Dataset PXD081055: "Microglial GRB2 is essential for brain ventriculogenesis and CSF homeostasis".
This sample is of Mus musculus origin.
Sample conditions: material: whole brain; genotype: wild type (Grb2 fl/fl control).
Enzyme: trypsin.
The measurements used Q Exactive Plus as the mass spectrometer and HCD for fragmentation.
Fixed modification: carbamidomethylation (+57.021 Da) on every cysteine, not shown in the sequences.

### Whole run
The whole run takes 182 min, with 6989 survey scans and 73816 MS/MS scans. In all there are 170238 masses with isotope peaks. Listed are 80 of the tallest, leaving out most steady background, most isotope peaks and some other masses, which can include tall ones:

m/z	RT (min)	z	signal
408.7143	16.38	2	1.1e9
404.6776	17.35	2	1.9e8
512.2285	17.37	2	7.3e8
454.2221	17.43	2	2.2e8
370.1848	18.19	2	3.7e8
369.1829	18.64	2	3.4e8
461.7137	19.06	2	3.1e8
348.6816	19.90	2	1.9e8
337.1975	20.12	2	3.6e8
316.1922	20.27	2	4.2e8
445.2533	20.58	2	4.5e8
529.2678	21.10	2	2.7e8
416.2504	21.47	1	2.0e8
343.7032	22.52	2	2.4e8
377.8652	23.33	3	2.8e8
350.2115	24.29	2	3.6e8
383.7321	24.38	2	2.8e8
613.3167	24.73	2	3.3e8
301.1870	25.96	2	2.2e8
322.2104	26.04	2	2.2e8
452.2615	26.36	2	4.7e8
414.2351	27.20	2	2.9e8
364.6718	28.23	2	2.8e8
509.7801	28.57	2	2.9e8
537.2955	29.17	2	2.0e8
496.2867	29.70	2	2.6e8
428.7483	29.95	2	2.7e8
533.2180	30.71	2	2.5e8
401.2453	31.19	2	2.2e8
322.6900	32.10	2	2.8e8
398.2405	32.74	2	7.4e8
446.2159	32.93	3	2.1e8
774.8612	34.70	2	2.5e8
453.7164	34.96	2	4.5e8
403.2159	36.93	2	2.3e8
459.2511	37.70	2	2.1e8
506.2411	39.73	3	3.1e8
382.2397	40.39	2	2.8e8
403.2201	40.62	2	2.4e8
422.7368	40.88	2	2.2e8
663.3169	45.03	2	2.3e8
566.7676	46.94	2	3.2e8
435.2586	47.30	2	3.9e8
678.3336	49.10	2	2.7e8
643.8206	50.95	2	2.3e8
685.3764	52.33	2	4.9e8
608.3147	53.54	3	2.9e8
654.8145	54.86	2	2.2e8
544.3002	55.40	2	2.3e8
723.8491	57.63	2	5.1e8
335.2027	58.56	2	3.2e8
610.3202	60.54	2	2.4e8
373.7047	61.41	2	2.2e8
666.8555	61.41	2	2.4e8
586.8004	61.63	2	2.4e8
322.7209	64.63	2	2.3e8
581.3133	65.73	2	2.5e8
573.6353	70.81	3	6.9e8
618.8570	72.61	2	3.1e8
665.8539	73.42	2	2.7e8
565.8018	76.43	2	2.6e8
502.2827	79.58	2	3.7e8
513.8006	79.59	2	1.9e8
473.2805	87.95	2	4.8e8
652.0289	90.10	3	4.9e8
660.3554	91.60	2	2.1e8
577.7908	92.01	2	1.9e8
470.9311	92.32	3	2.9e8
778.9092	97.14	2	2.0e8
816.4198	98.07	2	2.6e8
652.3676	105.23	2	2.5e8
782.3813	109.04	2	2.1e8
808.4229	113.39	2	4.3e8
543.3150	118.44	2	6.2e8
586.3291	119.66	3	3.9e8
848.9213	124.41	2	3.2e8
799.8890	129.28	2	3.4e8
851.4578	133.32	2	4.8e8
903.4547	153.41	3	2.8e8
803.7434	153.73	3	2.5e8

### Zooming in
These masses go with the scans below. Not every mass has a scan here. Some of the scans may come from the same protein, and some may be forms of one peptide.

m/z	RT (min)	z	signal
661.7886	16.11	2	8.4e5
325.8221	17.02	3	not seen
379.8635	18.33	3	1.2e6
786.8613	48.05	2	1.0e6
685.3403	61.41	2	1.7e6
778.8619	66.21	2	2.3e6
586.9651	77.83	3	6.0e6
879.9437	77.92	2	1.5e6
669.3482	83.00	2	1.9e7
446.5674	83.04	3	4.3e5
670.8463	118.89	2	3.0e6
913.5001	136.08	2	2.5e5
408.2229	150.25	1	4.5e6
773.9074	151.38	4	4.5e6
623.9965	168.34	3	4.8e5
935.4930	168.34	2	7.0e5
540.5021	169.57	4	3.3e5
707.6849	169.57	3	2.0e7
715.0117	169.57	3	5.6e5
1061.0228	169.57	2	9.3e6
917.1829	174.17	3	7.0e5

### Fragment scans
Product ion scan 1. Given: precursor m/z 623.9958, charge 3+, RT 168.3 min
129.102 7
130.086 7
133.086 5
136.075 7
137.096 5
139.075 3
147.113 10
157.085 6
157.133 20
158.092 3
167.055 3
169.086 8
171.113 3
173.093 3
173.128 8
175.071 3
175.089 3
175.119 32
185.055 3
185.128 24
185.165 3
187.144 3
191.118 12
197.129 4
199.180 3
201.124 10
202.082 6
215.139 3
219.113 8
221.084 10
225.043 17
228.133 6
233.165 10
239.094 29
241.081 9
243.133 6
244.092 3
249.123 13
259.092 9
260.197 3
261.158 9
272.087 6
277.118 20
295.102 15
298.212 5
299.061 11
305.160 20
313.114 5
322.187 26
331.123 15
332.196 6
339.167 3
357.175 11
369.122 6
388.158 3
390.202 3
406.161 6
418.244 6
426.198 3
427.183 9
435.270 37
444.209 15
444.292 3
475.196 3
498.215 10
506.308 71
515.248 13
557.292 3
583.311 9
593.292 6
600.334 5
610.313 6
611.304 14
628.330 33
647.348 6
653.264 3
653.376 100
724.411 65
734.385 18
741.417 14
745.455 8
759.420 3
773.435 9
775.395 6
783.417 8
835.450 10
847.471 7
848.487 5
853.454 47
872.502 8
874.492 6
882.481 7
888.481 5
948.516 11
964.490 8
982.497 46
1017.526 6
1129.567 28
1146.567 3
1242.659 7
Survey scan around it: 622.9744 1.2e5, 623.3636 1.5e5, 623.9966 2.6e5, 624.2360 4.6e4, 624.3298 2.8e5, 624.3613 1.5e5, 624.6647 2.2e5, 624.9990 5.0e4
Match: IAISNELFEEAFAIFR
Conf.: 99%
Other candidates: none found
Peak assignments:
m/z 175.12: y_1
m/z 322.19: y_2
m/z 435.27: y_3
m/z 506.31: y_4
m/z 653.38: y_5
m/z 724.41: y_6
m/z 853.45: y_7
m/z 982.50: y_8
m/z 1129.57: y_9
m/z 1242.66: y_10
m/z 185.13: b_2
m/z 298.21: b_3
m/z 628.33: b_6
m/z 741.42: b_7
m/z 888.48: b_8
m/z 1017.53: b_9
m/z 1146.57: b_10
m/z 158.09: y_1-NH3
m/z 305.16: y_2-NH3
m/z 418.24: y_3-NH3
m/z 835.45: y_7-H2O
m/z 964.49: y_8-H2O
m/z 610.31: b_6-H2O
m/z 611.30: b_6-NH3
m/z 157.13: a_2
m/z 600.33: a_6
m/z 173.13: int IS-CO
m/z 191.12: int AF-CO
m/z 201.12: int IS
m/z 202.08: int SN
m/z 215.14: int EL-CO
m/z 219.11: int AF
m/z 233.17: int LF-CO
m/z 241.08: int EE-H2O
m/z 243.13: int EL
m/z 244.09: int NE
m/z 249.12: int FE-CO
m/z 259.09: int EE
m/z 261.16: int LF
m/z 277.12: int FE
m/z 313.11: int SNE-H2O
m/z 331.12: int SNE
m/z 332.20: int FAI
m/z 339.17: int NEL-H2O
m/z 357.18: int NEL
m/z 390.20: int ELF
m/z 406.16: int FEE
m/z 444.21: int ISNE

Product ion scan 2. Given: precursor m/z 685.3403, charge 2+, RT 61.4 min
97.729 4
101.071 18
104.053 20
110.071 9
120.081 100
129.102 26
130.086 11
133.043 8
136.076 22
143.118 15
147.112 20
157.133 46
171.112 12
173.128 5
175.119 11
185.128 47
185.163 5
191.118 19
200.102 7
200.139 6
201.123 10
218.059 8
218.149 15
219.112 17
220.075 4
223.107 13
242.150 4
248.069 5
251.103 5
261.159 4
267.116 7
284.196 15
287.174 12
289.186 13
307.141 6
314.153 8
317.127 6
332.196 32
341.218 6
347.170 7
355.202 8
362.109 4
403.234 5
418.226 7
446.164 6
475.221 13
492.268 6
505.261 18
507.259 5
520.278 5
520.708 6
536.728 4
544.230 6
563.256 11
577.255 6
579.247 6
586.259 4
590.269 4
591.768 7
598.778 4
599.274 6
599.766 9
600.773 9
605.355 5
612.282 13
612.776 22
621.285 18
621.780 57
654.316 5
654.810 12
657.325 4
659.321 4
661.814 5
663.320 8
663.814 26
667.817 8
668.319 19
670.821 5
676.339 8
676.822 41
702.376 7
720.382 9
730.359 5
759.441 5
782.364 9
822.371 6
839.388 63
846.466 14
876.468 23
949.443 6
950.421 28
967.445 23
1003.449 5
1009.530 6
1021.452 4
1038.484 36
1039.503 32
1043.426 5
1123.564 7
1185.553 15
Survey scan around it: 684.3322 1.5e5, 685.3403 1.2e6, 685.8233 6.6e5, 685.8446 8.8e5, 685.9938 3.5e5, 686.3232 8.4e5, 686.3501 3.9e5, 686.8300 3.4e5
Match: ALFAQGNYSEAAK
Conf.: 99%
Other candidates: none found
Peak assignments:
m/z 147.11: y_1
m/z 218.15: y_2
m/z 289.19: y_3
m/z 418.23: y_4
m/z 505.26: y_5
m/z 668.32: y_6
m/z 782.36: y_7
m/z 839.39: y_8
m/z 967.45: y_9
m/z 1038.48: y_10
m/z 1185.55: y_11
m/z 185.13: b_2
m/z 332.20: b_3
m/z 403.23: b_4
m/z 129.10: y_1-H2O
m/z 130.09: y_1-NH3
m/z 200.14: y_2-H2O
m/z 201.12: y_2-NH3
m/z 949.44: y_9-H2O
m/z 950.42: y_9-NH3
m/z 475.22: y_9-H2O++
m/z 1021.45: y_10-NH3
m/z 157.13: a_2
m/z 676.34: precursor-H2O++
m/z 676.82: precursor-NH3++
m/z 191.12: int FA-CO
m/z 200.10: int AQ
m/z 219.11: int FA
m/z 223.11: int YS-CO
m/z 251.10: int YS
m/z 261.16: int LF
m/z 347.17: int FAQ
m/z 101.07: immonium Q
m/z 120.08: immonium F
m/z 136.08: immonium Y

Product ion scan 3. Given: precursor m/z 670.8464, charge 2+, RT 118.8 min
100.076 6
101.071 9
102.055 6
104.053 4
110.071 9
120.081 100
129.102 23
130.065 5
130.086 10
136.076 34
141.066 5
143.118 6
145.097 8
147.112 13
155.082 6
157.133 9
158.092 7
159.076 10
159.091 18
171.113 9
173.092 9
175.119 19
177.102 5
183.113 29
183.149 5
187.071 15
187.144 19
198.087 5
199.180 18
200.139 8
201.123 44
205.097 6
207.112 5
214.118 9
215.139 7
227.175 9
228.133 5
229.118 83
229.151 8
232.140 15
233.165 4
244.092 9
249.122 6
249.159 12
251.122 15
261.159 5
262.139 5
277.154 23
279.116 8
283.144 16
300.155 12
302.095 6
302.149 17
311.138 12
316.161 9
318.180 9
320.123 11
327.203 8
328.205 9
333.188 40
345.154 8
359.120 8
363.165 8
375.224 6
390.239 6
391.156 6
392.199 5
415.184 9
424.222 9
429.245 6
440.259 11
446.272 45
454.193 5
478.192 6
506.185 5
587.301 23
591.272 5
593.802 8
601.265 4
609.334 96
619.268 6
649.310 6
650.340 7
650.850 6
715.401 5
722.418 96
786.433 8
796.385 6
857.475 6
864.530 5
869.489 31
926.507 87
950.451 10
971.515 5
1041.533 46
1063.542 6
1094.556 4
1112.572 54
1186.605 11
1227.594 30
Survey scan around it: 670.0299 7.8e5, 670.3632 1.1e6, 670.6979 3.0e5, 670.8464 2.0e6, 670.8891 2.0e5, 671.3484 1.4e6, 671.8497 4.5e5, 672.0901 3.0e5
Match: LDADGFLYITGR
Conf.: 99%
Other candidates: none found
Peak assignments:
m/z 175.12: y_1
m/z 232.14: y_2
m/z 333.19: y_3
m/z 446.27: y_4
m/z 609.33: y_5
m/z 722.42: y_6
m/z 869.49: y_7
m/z 926.51: y_8
m/z 1041.53: y_9
m/z 1112.57: y_10
m/z 1227.59: y_11
m/z 229.12: b_2
m/z 300.16: b_3
m/z 415.18: b_4
m/z 619.27: b_6
m/z 158.09: y_1-NH3
m/z 316.16: y_3-NH3
m/z 429.25: y_4-NH3
m/z 1094.56: y_10-H2O
m/z 454.19: b_5-H2O
m/z 601.27: b_6-H2O
m/z 201.12: a_2
m/z 591.27: a_6
m/z 141.07: int TG-H2O
m/z 159.08: int TG
m/z 177.10: int GF-CO
m/z 187.07: int DA
m/z 187.14: int IT-CO
m/z 205.10: int GF
m/z 215.14: int IT
m/z 233.17: int FL-CO
m/z 244.09: int ADG
m/z 249.16: int LY-CO
m/z 261.16: int FL
m/z 277.15: int LY
m/z 302.10: int DAD
m/z 318.18: int GFL
m/z 320.12: int DGF
m/z 359.12: int DADG
m/z 390.24: int LYI
m/z 424.22: int FLY
m/z 120.08: immonium F
m/z 136.08: immonium Y

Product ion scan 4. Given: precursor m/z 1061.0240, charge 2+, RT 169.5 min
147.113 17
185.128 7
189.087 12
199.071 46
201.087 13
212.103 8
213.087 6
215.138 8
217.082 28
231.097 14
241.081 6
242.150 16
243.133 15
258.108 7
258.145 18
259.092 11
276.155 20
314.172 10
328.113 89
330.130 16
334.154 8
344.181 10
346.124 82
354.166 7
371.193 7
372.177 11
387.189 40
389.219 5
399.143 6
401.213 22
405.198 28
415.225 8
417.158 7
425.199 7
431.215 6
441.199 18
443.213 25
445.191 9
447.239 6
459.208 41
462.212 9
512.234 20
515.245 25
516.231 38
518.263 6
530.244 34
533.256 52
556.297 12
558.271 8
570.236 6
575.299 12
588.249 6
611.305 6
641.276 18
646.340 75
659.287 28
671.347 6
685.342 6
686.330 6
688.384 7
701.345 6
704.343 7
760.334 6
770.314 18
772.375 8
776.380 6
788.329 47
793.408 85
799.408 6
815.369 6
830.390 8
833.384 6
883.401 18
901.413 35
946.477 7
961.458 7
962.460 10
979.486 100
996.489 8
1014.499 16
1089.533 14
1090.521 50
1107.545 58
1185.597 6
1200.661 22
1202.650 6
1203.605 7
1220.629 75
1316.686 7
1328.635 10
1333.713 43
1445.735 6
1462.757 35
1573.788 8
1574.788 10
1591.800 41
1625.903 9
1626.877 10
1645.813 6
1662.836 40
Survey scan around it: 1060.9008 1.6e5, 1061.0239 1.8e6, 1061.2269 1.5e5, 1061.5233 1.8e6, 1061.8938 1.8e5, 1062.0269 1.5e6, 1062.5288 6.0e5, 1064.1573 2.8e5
Match: DTELAEELLQWFLQEEK
Conf.: 99%
Other candidates: none found
Peak assignments:
m/z 147.11: y_1
m/z 276.16: y_2
m/z 405.20: y_3
m/z 533.26: y_4
m/z 646.34: y_5
m/z 793.41: y_6
m/z 979.49: y_7
m/z 1107.55: y_8
m/z 1220.63: y_9
m/z 1333.71: y_10
m/z 1462.76: y_11
m/z 1591.80: y_12
m/z 1662.84: y_13
m/z 217.08: b_2
m/z 346.12: b_3
m/z 459.21: b_4
m/z 530.24: b_5
m/z 659.29: b_6
m/z 788.33: b_7
m/z 901.41: b_8
m/z 1014.50: b_9
m/z 1328.64: b_11
m/z 258.15: y_2-H2O
m/z 387.19: y_3-H2O
m/z 515.25: y_4-H2O
m/z 516.23: y_4-NH3
m/z 776.38: y_6-NH3
m/z 962.46: y_7-NH3
m/z 1089.53: y_8-H2O
m/z 1090.52: y_8-NH3
m/z 1203.61: y_9-NH3
m/z 1316.69: y_10-NH3
m/z 1445.74: y_11-NH3
m/z 1573.79: y_12-H2O
m/z 1645.81: y_13-NH3
m/z 199.07: b_2-H2O
m/z 328.11: b_3-H2O
m/z 441.20: b_4-H2O
m/z 512.23: b_5-H2O
m/z 641.28: b_6-H2O
m/z 770.31: b_7-H2O
m/z 883.40: b_8-H2O
m/z 996.49: b_9-H2O
m/z 189.09: a_2
m/z 431.22: a_4
m/z 760.33: a_7
m/z 185.13: int LA
m/z 201.09: int AE
m/z 213.09: int TE-H2O
m/z 215.14: int EL-CO
m/z 231.10: int TE
m/z 241.08: int EE-H2O
m/z 242.15: int LQ
m/z 243.13: int EL
m/z 258.11: int QE
m/z 259.09: int EE
m/z 314.17: int ELA
m/z 330.13: int AEE
m/z 334.15: int WF
m/z 344.18: int TEL
m/z 354.17: int EEL-H2O
m/z 371.19: int LQE
m/z 372.18: int EEL
m/z 389.22: int FLQ
m/z 443.21: int ELAE
m/z 447.24: int WFL
m/z 462.21: int QWF
m/z 518.26: int FLQE
m/z 575.30: int LQWF
m/z 1574.79: y_12-H2O isotope

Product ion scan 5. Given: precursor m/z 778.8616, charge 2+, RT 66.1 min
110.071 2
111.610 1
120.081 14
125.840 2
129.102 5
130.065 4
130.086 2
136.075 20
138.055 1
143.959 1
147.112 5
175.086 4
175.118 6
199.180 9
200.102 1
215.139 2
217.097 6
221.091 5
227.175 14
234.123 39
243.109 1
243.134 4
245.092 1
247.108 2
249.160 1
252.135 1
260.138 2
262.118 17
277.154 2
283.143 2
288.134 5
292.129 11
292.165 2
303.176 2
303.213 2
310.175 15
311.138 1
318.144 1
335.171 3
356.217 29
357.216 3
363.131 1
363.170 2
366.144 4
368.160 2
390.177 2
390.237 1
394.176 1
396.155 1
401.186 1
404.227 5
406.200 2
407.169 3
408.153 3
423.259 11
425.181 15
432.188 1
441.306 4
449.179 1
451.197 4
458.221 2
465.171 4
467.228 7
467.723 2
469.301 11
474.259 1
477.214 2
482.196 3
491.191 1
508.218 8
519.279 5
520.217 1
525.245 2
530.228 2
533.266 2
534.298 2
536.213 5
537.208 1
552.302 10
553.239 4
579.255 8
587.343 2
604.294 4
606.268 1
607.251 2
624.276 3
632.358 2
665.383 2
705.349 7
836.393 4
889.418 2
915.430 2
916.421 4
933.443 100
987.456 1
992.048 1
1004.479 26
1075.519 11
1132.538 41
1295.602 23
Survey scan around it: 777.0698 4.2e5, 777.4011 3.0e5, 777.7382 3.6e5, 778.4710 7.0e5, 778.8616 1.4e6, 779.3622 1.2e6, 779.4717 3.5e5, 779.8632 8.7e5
Match: NFYGAAPMTAETQR
Conf.: 99%
Other candidates: none found
Peak assignments:
m/z 175.12: y_1
m/z 303.18: y_2
m/z 404.23: y_3
m/z 533.27: y_4
m/z 705.35: y_6
m/z 836.39: y_7
m/z 933.44: y_8
m/z 467.23: y_8++
m/z 1004.48: y_9
m/z 1075.52: y_10
m/z 1132.54: y_11
m/z 1295.60: y_12
m/z 262.12: b_2
m/z 425.18: b_3
m/z 553.24: b_5
m/z 624.28: b_6
m/z 915.43: y_8-H2O
m/z 916.42: y_8-NH3
m/z 458.22: y_8-H2O++
m/z 987.46: y_9-NH3
m/z 245.09: b_2-NH3
m/z 407.17: b_3-H2O
m/z 408.15: b_3-NH3
m/z 465.17: b_4-NH3
m/z 536.21: b_5-NH3
m/z 606.27: b_6-H2O
m/z 607.25: b_6-NH3
m/z 234.12: a_2
m/z 525.25: a_5
m/z 200.10: int GAA
m/z 221.09: int YG
m/z 283.14: int FY-CO
m/z 292.13: int YGA
m/z 311.14: int FY
m/z 368.16: int FYG
m/z 401.19: int APMT
m/z 530.23: int PMTAE
m/z 120.08: immonium F
m/z 136.08: immonium Y

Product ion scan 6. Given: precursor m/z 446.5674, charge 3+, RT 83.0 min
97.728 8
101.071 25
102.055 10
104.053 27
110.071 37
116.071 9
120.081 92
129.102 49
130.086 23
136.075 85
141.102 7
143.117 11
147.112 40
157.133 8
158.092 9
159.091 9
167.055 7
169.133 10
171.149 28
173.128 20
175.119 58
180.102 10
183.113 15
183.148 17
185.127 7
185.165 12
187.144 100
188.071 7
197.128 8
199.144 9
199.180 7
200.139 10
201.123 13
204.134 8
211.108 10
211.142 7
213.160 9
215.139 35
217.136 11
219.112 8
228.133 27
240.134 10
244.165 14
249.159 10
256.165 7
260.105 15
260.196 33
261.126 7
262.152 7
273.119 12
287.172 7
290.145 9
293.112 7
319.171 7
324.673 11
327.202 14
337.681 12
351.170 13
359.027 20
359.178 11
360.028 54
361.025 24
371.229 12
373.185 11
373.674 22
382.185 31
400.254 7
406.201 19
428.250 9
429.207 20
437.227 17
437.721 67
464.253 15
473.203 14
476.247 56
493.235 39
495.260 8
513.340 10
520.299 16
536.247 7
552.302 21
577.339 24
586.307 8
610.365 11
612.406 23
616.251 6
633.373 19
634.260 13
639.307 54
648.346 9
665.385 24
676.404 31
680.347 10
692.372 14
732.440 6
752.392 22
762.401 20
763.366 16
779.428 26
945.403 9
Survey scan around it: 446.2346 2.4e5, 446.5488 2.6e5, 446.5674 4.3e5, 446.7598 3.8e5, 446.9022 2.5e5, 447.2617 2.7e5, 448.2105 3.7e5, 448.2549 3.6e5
Match: VVGAMQLYSVDR
Conf.: 99%
Other candidates: none found
Peak assignments:
m/z 175.12: y_1
m/z 290.15: y_2
m/z 476.25: y_4
m/z 639.31: y_5
m/z 752.39: y_6
m/z 199.14: b_2
m/z 256.17: b_3
m/z 327.20: b_4
m/z 158.09: y_1-NH3
m/z 273.12: y_2-NH3
m/z 171.15: a_2
m/z 228.13: int VGA
m/z 260.11: int GAM
m/z 101.07: immonium Q
m/z 104.05: immonium M
m/z 136.08: immonium Y

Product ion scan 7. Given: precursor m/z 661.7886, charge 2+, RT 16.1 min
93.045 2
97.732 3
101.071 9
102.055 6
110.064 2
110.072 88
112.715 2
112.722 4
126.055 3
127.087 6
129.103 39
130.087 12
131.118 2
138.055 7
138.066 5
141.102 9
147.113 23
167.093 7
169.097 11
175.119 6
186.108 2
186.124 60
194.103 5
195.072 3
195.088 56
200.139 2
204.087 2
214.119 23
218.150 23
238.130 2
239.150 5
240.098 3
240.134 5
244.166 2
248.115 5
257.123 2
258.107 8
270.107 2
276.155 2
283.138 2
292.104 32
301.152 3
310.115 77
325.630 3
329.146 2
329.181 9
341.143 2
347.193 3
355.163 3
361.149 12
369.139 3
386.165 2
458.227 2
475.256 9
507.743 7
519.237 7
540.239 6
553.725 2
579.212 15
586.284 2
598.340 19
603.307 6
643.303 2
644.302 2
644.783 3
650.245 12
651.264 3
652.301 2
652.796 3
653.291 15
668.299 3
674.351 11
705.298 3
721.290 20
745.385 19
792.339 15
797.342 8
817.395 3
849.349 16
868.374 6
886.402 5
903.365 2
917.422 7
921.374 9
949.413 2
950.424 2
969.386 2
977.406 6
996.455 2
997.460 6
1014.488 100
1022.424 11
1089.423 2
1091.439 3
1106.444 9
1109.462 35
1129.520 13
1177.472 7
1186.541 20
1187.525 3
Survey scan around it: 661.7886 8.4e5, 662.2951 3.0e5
Match: NVSTESGENEEK
Conf.: 99%
Other candidates: none found
Peak assignments:
m/z 147.11: y_1
m/z 276.16: y_2
m/z 519.24: y_4
m/z 705.30: y_6
m/z 792.34: y_7
m/z 921.37: y_8
m/z 1022.42: y_9
m/z 1109.46: y_10
m/z 214.12: b_2
m/z 301.15: b_3
m/z 129.10: y_1-H2O
m/z 130.09: y_1-NH3
m/z 903.37: y_8-H2O
m/z 1091.44: y_10-H2O
m/z 283.14: b_3-H2O
m/z 186.12: a_2
m/z 102.06: immonium E

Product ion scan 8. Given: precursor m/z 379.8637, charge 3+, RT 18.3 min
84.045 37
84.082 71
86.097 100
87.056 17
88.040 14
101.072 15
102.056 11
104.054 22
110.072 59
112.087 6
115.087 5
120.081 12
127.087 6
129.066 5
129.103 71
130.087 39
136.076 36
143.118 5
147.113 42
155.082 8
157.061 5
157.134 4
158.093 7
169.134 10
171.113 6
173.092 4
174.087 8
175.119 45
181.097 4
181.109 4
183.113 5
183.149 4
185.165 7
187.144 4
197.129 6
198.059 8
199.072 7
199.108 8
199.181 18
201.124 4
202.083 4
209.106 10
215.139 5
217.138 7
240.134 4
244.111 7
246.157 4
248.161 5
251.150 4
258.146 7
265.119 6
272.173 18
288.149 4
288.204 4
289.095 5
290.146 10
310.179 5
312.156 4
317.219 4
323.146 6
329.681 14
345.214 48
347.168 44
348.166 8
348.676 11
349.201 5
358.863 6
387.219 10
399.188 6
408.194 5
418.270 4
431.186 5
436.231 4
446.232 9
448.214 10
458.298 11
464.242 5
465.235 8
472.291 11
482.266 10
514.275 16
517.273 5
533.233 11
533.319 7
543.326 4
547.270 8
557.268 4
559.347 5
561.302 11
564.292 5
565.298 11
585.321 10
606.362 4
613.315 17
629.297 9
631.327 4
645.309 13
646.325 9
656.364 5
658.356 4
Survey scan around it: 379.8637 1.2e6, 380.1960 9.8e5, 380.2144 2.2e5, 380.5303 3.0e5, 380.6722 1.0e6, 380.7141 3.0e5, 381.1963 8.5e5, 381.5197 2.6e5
Match: NAHIQQVGDR
Conf.: 85%
Other candidates: something unlisted, probability 15%
Peak assignments:
m/z 175.12: y_1
m/z 290.15: y_2
m/z 347.17: y_3
m/z 174.09: y_3++
m/z 446.23: y_4
m/z 323.15: b_3
m/z 436.23: b_4
m/z 564.29: b_5
m/z 557.27: y_5-NH3
m/z 87.06: a_1
m/z 158.09: a_2
m/z 84.05: immonium Q-NH3
m/z 86.10: immonium L/I
m/z 88.04: immonium D
m/z 101.07: immonium Q
m/z 110.07: immonium H
m/z 112.09: immonium R-NH3

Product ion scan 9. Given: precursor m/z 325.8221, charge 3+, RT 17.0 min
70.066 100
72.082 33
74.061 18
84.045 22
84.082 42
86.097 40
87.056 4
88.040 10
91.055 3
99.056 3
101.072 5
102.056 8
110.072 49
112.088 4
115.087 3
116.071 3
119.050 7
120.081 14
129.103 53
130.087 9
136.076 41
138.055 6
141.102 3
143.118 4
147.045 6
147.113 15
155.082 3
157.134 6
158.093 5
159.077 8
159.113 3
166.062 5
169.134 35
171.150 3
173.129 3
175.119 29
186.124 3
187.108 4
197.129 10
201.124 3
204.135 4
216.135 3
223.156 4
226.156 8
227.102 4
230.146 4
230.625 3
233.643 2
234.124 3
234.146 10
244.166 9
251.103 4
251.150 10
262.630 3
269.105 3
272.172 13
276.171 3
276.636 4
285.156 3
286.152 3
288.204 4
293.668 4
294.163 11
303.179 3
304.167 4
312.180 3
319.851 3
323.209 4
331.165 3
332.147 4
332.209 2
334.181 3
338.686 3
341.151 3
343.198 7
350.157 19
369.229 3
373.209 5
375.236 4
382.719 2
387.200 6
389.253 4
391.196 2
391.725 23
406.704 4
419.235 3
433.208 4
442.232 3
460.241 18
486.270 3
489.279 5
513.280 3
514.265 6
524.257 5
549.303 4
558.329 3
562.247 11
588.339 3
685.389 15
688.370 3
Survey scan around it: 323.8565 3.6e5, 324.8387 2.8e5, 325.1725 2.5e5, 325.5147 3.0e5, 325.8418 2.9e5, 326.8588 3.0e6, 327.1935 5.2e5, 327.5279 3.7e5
Match: YLHEEER
Conf.: 99%
Other candidates: none found
Peak assignments:
m/z 175.12: y_1
m/z 304.17: y_2
m/z 433.21: y_3
m/z 562.25: y_4
m/z 350.16: y_5++
m/z 406.70: y_6++
m/z 158.09: y_1-NH3
m/z 286.15: y_2-H2O
m/z 341.15: y_5-H2O++
m/z 84.05: immonium E-H2O
m/z 86.10: immonium L/I
m/z 102.06: immonium E
m/z 110.07: immonium H
m/z 112.09: immonium R-NH3
m/z 136.08: immonium Y

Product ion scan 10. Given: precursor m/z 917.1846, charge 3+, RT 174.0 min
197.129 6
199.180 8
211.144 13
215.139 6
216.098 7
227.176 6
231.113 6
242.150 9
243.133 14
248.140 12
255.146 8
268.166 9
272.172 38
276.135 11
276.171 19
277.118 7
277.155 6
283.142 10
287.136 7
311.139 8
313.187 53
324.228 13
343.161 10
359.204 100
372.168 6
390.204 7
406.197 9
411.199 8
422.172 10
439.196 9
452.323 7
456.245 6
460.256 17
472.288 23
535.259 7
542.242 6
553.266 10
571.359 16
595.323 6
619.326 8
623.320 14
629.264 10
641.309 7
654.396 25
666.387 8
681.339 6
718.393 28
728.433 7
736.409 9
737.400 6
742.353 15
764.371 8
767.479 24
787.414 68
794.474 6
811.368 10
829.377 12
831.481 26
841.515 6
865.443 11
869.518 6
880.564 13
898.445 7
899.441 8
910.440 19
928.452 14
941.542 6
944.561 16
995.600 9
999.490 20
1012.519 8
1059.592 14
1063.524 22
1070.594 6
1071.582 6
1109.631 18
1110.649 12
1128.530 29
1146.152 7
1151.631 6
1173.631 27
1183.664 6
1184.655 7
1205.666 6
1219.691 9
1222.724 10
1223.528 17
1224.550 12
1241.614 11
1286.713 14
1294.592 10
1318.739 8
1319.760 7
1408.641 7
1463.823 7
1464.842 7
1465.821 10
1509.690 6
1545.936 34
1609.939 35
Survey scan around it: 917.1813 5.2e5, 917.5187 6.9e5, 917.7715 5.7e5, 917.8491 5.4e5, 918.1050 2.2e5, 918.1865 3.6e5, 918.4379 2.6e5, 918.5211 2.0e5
Match: AIQFYLEFKPLLLNDLLM[+15.9949]VLSPR
Conf.: 99%
Other candidates: none found
Peak assignments:
m/z 272.17: y_2
m/z 359.20: y_3
m/z 472.29: y_4
m/z 571.36: y_5
m/z 718.39: y_6
m/z 831.48: y_7
m/z 944.56: y_8
m/z 1059.59: y_9
m/z 1173.63: y_10
m/z 1286.71: y_11
m/z 1609.94: y_14
m/z 869.52: y_15++
m/z 313.19: b_3
m/z 460.26: b_4
m/z 623.32: b_5
m/z 736.41: b_6
m/z 865.44: b_7
m/z 1012.52: b_8
m/z 1463.82: b_12
m/z 255.15: y_2-NH3
m/z 654.40: y_6-CH4SO
m/z 767.48: y_7-CH4SO
m/z 880.56: y_8-CH4SO
m/z 1109.63: y_10-CH4SO
m/z 1222.72: y_11-CH4SO
m/z 1545.94: y_14-CH4SO
m/z 595.32: a_5
m/z 324.23: int PLL
m/z 343.16: int LND
m/z 390.20: int LEF
m/z 406.20: int YLE
m/z 439.20: int QFY
m/z 452.32: int KPLL
m/z 456.25: int LLND
m/z 553.27: int FYLE
m/z 666.39: int PLLLND

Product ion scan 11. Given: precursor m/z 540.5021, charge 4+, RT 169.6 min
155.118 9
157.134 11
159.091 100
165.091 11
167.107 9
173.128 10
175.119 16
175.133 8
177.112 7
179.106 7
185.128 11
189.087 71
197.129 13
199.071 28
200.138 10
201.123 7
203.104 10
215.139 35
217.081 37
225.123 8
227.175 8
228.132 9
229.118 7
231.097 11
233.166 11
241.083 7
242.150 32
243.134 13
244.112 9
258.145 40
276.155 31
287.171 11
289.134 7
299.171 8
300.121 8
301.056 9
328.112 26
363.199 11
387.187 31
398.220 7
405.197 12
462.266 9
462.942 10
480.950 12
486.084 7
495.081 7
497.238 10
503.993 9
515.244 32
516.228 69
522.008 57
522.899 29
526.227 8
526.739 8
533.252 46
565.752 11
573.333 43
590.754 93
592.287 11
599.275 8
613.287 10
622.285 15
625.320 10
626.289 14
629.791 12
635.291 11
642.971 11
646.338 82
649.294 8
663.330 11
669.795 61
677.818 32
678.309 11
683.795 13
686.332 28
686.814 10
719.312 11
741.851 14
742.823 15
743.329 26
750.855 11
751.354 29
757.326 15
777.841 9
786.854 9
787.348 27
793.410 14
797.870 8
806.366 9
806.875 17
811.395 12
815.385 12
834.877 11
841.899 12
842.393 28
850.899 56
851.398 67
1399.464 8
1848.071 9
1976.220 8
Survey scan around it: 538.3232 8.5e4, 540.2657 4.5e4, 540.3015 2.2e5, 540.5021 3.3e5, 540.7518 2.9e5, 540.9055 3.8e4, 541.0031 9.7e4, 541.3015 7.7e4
Match: unknown

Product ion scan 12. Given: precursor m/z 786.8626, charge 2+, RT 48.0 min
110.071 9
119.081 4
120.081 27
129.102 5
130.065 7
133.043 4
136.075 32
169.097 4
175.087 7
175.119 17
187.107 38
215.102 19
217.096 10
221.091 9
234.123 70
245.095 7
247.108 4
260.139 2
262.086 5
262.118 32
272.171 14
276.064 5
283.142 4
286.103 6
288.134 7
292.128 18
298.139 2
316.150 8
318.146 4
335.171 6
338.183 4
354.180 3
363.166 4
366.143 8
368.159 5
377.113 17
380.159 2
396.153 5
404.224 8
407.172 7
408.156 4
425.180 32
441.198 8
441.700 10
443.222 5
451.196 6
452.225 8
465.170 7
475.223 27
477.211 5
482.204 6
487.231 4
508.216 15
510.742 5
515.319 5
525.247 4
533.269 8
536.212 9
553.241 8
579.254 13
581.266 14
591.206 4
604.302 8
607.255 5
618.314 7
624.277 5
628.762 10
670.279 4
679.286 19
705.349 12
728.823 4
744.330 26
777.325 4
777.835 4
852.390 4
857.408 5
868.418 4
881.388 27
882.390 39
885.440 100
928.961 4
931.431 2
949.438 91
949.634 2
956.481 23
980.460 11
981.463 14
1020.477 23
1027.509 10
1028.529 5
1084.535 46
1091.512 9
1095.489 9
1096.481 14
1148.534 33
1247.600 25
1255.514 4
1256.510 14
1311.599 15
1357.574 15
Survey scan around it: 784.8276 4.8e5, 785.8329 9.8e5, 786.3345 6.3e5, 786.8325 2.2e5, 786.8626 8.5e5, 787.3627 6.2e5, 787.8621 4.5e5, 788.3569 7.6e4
Compared with scan 5, the neutral mass is about 16.00 Da heavier. Recurring here: scan 5's b_2, b_3, b_5, b_6, y_1, y_3, y_4 and y_6. Shifted by that mass, divided by the ion's charge: that scan's y_7 to 852.39, y_8 to 949.44, y_8++ to 475.22, y_9 to 1020.48, y_10 to 1091.51.
Match: NFYGAAPM[+15.9949]TAETQR
Conf.: 99%
Other candidates: none found
Peak assignments:
m/z 175.12: y_1
m/z 404.22: y_3
m/z 533.27: y_4
m/z 604.30: y_5
m/z 705.35: y_6
m/z 852.39: y_7
m/z 949.44: y_8
m/z 475.22: y_8++
m/z 1020.48: y_9
m/z 510.74: y_9++
m/z 1091.51: y_10
m/z 1148.53: y_11
m/z 1311.60: y_12
m/z 262.12: b_2
m/z 425.18: b_3
m/z 482.20: b_4
m/z 553.24: b_5
m/z 624.28: b_6
m/z 885.44: y_8-CH4SO
m/z 931.43: y_8-H2O
m/z 443.22: y_8-CH4SO++
m/z 956.48: y_9-CH4SO
m/z 1027.51: y_10-CH4SO
m/z 1084.54: y_11-CH4SO
m/z 1247.60: y_12-CH4SO
m/z 245.10: b_2-NH3
m/z 407.17: b_3-H2O
m/z 408.16: b_3-NH3
m/z 536.21: b_5-NH3
m/z 607.26: b_6-NH3
m/z 234.12: a_2
m/z 525.25: a_5
m/z 292.13: int YGA
m/z 363.17: int YGAA
m/z 368.16: int FYG
m/z 120.08: immonium F
m/z 136.08: immonium Y
Probably co-isolated: DVTCDVHYENYR (2+), giving b_2 215.10, b_3 316.15, y_2 338.18, y_3 452.23, y_4 581.27, b_5 591.21, y_5 744.33, y_6 881.39, y_7 980.46, y_8 1095.49, y_9 1255.51

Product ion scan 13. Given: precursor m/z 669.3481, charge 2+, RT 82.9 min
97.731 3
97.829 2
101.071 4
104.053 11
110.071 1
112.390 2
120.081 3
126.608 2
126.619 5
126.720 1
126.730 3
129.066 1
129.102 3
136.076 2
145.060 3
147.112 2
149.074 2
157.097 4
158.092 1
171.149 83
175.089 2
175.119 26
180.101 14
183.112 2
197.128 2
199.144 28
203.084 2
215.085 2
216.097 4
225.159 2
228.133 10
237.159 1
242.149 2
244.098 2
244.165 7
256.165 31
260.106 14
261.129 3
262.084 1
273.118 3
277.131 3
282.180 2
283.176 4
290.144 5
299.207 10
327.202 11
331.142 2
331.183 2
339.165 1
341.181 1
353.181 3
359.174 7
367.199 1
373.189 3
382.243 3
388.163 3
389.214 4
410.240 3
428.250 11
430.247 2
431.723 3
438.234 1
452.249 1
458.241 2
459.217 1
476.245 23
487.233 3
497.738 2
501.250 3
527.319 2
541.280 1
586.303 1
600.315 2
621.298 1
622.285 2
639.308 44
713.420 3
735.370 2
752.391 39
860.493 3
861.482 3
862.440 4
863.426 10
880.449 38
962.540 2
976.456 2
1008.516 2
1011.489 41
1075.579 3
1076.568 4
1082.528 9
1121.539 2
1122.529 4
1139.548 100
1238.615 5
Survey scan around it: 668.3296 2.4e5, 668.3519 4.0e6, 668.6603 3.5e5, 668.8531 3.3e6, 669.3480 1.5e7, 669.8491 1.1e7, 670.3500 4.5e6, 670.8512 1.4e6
Same neutral mass as scan 6, at another charge and at about the same time. The peaks in common include that scan's b_2, b_3, b_4, y_1, y_2, y_4, y_5 and y_6.
Match: VVGAMQLYSVDR
Conf.: 99%
Other candidates: none found
Peak assignments:
m/z 175.12: y_1
m/z 290.14: y_2
m/z 389.21: y_3
m/z 476.25: y_4
m/z 639.31: y_5
m/z 752.39: y_6
m/z 880.45: y_7
m/z 1011.49: y_8
m/z 1082.53: y_9
m/z 1139.55: y_10
m/z 1238.62: y_11
m/z 199.14: b_2
m/z 256.17: b_3
m/z 327.20: b_4
m/z 458.24: b_5
m/z 586.30: b_6
m/z 862.44: b_8
m/z 158.09: y_1-NH3
m/z 273.12: y_2-NH3
m/z 459.22: y_4-NH3
m/z 621.30: y_5-H2O
m/z 622.29: y_5-NH3
m/z 735.37: y_6-NH3
m/z 863.43: y_7-NH3
m/z 431.72: y_7-H2O++
m/z 497.74: y_8-NH3++
m/z 1121.54: y_10-H2O
m/z 1122.53: y_10-NH3
m/z 171.15: a_2
m/z 299.21: a_4
m/z 430.25: a_5
m/z 129.07: int GA
m/z 129.10: int VG-CO
m/z 157.10: int VG
m/z 175.09: int AM-CO
m/z 203.08: int AM
m/z 228.13: int VGA
m/z 242.15: int QL
m/z 260.11: int MQ
m/z 331.14: int AMQ
m/z 359.17: int VGAM
m/z 373.19: int MQL
m/z 388.16: int GAMQ
m/z 101.07: immonium Q
m/z 104.05: immonium M
m/z 136.08: immonium Y
Probably co-isolated: IM[+15.9949]NTFSVVPSPK (2+), giving y_1 147.11, y_2 244.17, y_4 428.25, y_5 527.32, y_7 713.42, y_10 1075.58

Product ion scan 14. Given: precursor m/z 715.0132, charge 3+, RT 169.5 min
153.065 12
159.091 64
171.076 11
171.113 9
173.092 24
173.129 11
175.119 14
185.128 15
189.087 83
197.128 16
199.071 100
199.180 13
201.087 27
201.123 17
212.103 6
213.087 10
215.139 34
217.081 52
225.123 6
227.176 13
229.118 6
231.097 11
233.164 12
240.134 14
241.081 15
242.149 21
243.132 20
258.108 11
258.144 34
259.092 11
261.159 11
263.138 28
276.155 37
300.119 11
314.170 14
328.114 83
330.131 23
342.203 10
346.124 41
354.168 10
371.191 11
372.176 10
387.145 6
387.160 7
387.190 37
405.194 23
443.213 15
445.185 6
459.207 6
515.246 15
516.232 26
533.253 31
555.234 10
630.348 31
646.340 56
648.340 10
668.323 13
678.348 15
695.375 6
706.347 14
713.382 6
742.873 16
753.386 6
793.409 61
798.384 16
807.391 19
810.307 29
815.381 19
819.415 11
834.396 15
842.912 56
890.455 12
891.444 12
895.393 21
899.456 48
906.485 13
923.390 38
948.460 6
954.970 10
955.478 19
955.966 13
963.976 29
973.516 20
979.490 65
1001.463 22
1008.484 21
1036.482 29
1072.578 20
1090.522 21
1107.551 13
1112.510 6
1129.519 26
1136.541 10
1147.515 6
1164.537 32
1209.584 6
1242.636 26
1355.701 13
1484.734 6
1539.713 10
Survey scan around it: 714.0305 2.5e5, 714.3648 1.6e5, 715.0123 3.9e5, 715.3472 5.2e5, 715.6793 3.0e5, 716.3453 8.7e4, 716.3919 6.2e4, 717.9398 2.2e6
Relative to scan 4, the neutral mass is about 21.98 Da heavier. Shared peaks include scan 4's b_4, y_2, y_3, y_4, y_5, y_6, y_7 and y_8. Shifted by that mass: that scan's b_7 to 810.31, b_8 to 923.39, b_9 to 1036.48, y_11 to 1484.73.
Match: DTELAEELLQWFLQEEK with a sodium ion in place of a proton (+21.982 Da); the site is not settled
Conf.: 90%
Other candidates: none found
Peak assignments:
m/z 276.16: y_2
m/z 405.19: y_3
m/z 533.25: y_4
m/z 646.34: y_5
m/z 793.41: y_6
m/z 979.49: y_7
m/z 1107.55: y_8
m/z 1484.73: y_11
m/z 742.87: y_11++
m/z 807.39: y_12++
m/z 842.91: y_13++
m/z 899.46: y_14++
m/z 963.98: y_15++
m/z 217.08: b_2
m/z 346.12: b_3
m/z 459.21: b_4
m/z 810.31: b_7
m/z 923.39: b_8
m/z 1036.48: b_9
m/z 1164.54: b_10
m/z 258.14: y_2-H2O
m/z 387.19: y_3-H2O
m/z 515.25: y_4-H2O
m/z 516.23: y_4-NH3
m/z 1090.52: y_8-NH3
m/z 798.38: y_12-H2O++
m/z 834.40: y_13-NH3++
m/z 890.46: y_14-H2O++
m/z 954.97: y_15-H2O++
m/z 199.07: b_2-H2O
m/z 328.11: b_3-H2O
m/z 1147.52: b_10-NH3
m/z 189.09: a_2
m/z 1008.48: a_9
m/z 1136.54: a_10
m/z 173.09: int AE-CO
m/z 185.13: int LA
m/z 199.18: int LL-CO
m/z 201.09: int AE
m/z 213.09: int TE-H2O
m/z 215.14: int EL-CO
m/z 225.12: int EL-H2O
m/z 227.18: int LL
m/z 231.10: int TE
m/z 233.16: int FL-CO
m/z 241.08: int EE-H2O
m/z 242.15: int LQ
m/z 243.13: int EL
m/z 258.11: int QE
m/z 259.09: int EE
m/z 261.16: int FL
m/z 314.17: int ELA
m/z 371.19: int LQE
m/z 443.21: int ELAE
m/z 159.09: immonium W
m/z 955.48: y_15-H2O++ isotope

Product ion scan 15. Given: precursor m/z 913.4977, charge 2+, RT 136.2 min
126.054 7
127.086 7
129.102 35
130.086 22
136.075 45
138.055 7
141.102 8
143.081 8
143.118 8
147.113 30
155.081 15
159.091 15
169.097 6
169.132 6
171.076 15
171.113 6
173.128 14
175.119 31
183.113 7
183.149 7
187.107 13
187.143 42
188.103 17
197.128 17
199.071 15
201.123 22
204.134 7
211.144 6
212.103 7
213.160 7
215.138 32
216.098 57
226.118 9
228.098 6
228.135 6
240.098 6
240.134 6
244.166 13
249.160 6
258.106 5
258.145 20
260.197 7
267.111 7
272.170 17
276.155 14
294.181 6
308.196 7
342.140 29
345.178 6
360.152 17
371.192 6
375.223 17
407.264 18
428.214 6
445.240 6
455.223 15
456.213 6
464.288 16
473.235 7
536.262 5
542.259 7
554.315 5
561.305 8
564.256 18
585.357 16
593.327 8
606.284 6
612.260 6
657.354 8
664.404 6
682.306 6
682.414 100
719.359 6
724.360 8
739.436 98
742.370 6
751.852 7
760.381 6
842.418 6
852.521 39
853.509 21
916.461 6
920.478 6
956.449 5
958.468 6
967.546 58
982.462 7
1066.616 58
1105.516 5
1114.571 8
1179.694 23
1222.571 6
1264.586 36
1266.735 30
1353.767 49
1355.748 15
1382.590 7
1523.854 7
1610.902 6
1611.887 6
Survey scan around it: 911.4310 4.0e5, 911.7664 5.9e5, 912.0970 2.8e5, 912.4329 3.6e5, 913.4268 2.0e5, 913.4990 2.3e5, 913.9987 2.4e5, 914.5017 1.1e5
Match: NTSGLSSLVDLGPPLVEK
Conf.: 99%
Other candidates: none found
Peak assignments:
m/z 147.11: y_1
m/z 276.16: y_2
m/z 375.22: y_3
m/z 585.36: y_5
m/z 682.41: y_6
m/z 739.44: y_7
m/z 852.52: y_8
m/z 967.55: y_9
m/z 1066.62: y_10
m/z 1179.69: y_11
m/z 1266.74: y_12
m/z 1353.77: y_13
m/z 1523.85: y_15
m/z 1610.90: y_16
m/z 216.10: b_2
m/z 360.15: b_4
m/z 473.24: b_5
m/z 760.38: b_8
m/z 129.10: y_1-H2O
m/z 130.09: y_1-NH3
m/z 258.15: y_2-H2O
m/z 664.40: y_6-H2O
m/z 199.07: b_2-NH3
m/z 342.14: b_4-H2O
m/z 455.22: b_5-H2O
m/z 456.21: b_5-NH3
m/z 542.26: b_6-H2O
m/z 742.37: b_8-H2O
m/z 842.42: b_9-NH3
m/z 188.10: a_2
m/z 445.24: a_5
m/z 127.09: int GP-CO
m/z 143.12: int GL-CO
m/z 155.08: int GP
m/z 171.11: int GL
m/z 173.13: int LS-CO
m/z 183.11: int LS-H2O
m/z 183.15: int PL-CO
m/z 201.12: int LS
m/z 211.14: int PL
m/z 213.16: int LV
m/z 308.20: int PPL
m/z 345.18: int SGLS
m/z 407.26: int PPLV

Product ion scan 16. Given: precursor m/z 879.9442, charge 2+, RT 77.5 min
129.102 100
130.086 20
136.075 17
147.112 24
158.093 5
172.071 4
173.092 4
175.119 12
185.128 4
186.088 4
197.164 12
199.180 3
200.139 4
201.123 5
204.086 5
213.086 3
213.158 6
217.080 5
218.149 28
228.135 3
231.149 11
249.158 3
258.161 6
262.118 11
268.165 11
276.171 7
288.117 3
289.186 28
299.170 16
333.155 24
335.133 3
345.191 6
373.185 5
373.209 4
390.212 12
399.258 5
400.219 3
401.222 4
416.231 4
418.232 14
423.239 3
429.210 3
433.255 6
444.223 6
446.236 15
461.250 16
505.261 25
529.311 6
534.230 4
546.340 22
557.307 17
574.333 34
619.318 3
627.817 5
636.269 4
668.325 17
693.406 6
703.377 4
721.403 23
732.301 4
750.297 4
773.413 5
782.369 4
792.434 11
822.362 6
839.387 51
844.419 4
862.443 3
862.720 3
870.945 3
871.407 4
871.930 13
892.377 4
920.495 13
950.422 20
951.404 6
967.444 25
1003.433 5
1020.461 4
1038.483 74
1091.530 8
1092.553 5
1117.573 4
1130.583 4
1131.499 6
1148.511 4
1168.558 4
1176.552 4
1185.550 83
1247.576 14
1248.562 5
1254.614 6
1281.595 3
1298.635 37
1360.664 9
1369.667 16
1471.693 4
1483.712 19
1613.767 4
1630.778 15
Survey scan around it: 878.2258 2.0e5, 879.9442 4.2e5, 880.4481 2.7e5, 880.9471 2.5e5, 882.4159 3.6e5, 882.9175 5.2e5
Against scan 2, the neutral mass is about 389.21 Da heavier. The peaks in common include scan 2's y_4, y_5, y_6, y_7, y_8, y_9, y_10 and y_11. Moved by the same mass: scan 2's b_2 to 574.33 (b_5 here), b_3 to 721.40 (b_6 here), b_4 to 792.43 (b_7 here).
Match: KFNALFAQGNYSEAAK
Conf.: 99%
Other candidates: none found
Peak assignments:
m/z 147.11: y_1
m/z 218.15: y_2
m/z 289.19: y_3
m/z 418.23: y_4
m/z 505.26: y_5
m/z 668.33: y_6
m/z 782.37: y_7
m/z 839.39: y_8
m/z 967.44: y_9
m/z 1038.48: y_10
m/z 1185.55: y_11
m/z 1298.64: y_12
m/z 1369.67: y_13
m/z 1483.71: y_14
m/z 1630.78: y_15
m/z 276.17: b_2
m/z 390.21: b_3
m/z 461.25: b_4
m/z 574.33: b_5
m/z 721.40: b_6
m/z 792.43: b_7
m/z 920.50: b_8
m/z 1254.61: b_11
m/z 627.82: b_11++
m/z 129.10: y_1-H2O
m/z 130.09: y_1-NH3
m/z 200.14: y_2-H2O
m/z 201.12: y_2-NH3
m/z 400.22: y_4-H2O
m/z 822.36: y_8-NH3
m/z 950.42: y_9-NH3
m/z 1613.77: y_15-NH3
m/z 258.16: b_2-H2O
m/z 373.19: b_3-NH3
m/z 444.22: b_4-NH3
m/z 557.31: b_5-NH3
m/z 433.26: a_4
m/z 546.34: a_5
m/z 693.41: a_6
m/z 870.95: precursor-H2O++
m/z 158.09: int NA-CO
m/z 172.07: int GN
m/z 185.13: int AL
m/z 186.09: int NA
m/z 217.08: int SE
m/z 262.12: int FN
m/z 288.12: int SEA
m/z 299.17: int NAL
m/z 333.16: int FNA
m/z 335.13: int GNY
m/z 446.24: int FNAL
m/z 136.08: immonium Y

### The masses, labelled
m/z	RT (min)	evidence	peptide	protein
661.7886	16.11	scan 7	NVSTESGENEEK	Spag9
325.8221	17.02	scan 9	YLHEEER	Skt
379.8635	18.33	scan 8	NAHIQQVGDR	Cltc
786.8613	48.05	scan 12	NFYGAAPM[+15.9949]TAETQR	Acsbg1
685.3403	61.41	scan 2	ALFAQGNYSEAAK	Cltc
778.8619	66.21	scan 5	NFYGAAPMTAETQR	Acsbg1
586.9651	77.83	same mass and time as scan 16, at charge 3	KFNALFAQGNYSEAAK	Cltc
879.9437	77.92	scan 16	KFNALFAQGNYSEAAK	Cltc
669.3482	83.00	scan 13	VVGAMQLYSVDR	Cltc
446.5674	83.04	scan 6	VVGAMQLYSVDR	Cltc
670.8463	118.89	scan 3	LDADGFLYITGR	Acsbg1
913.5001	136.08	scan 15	NTSGLSSLVDLGPPLVEK	Skt
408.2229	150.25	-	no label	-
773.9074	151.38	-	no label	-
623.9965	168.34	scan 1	IAISNELFEEAFAIFR	Cltc
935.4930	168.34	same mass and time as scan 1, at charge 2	IAISNELFEEAFAIFR	Cltc
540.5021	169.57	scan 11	no label	-
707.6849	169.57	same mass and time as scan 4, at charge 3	DTELAEELLQWFLQEEK	Cltc
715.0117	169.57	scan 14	DTELAEELLQWFLQEEK with a sodium ion in place of a proton (+21.982 Da) (unlocalised)	Cltc
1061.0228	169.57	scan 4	DTELAEELLQWFLQEEK	Cltc
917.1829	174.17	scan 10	AIQFYLEFKPLLLNDLLM[+15.9949]VLSPR	Cltc

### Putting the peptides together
- Scans 1, 2, 4, 6, 8, 10, 13, 14 and 16: 7 peptides of Clathrin heavy chain 1 (Cltc, Q68FD5). These scans cover residues 177-188, 367-382, 1058-1073, 1195-1204, 1407-1429 and 1546-1562 of its 1675 residues.
- Scans 3, 5 and 12: 2 peptides of Long-chain-fatty-acid--CoA ligase ACSBG1 (Acsbg1, Q99PU5). These scans cover residues 445-458 and 551-562 of its 721 residues.
- Scans 9 and 15: 2 peptides of Sickle tail protein (Skt, A2AQ25). These scans cover residues 526-543 and 714-720 of its 1946 residues.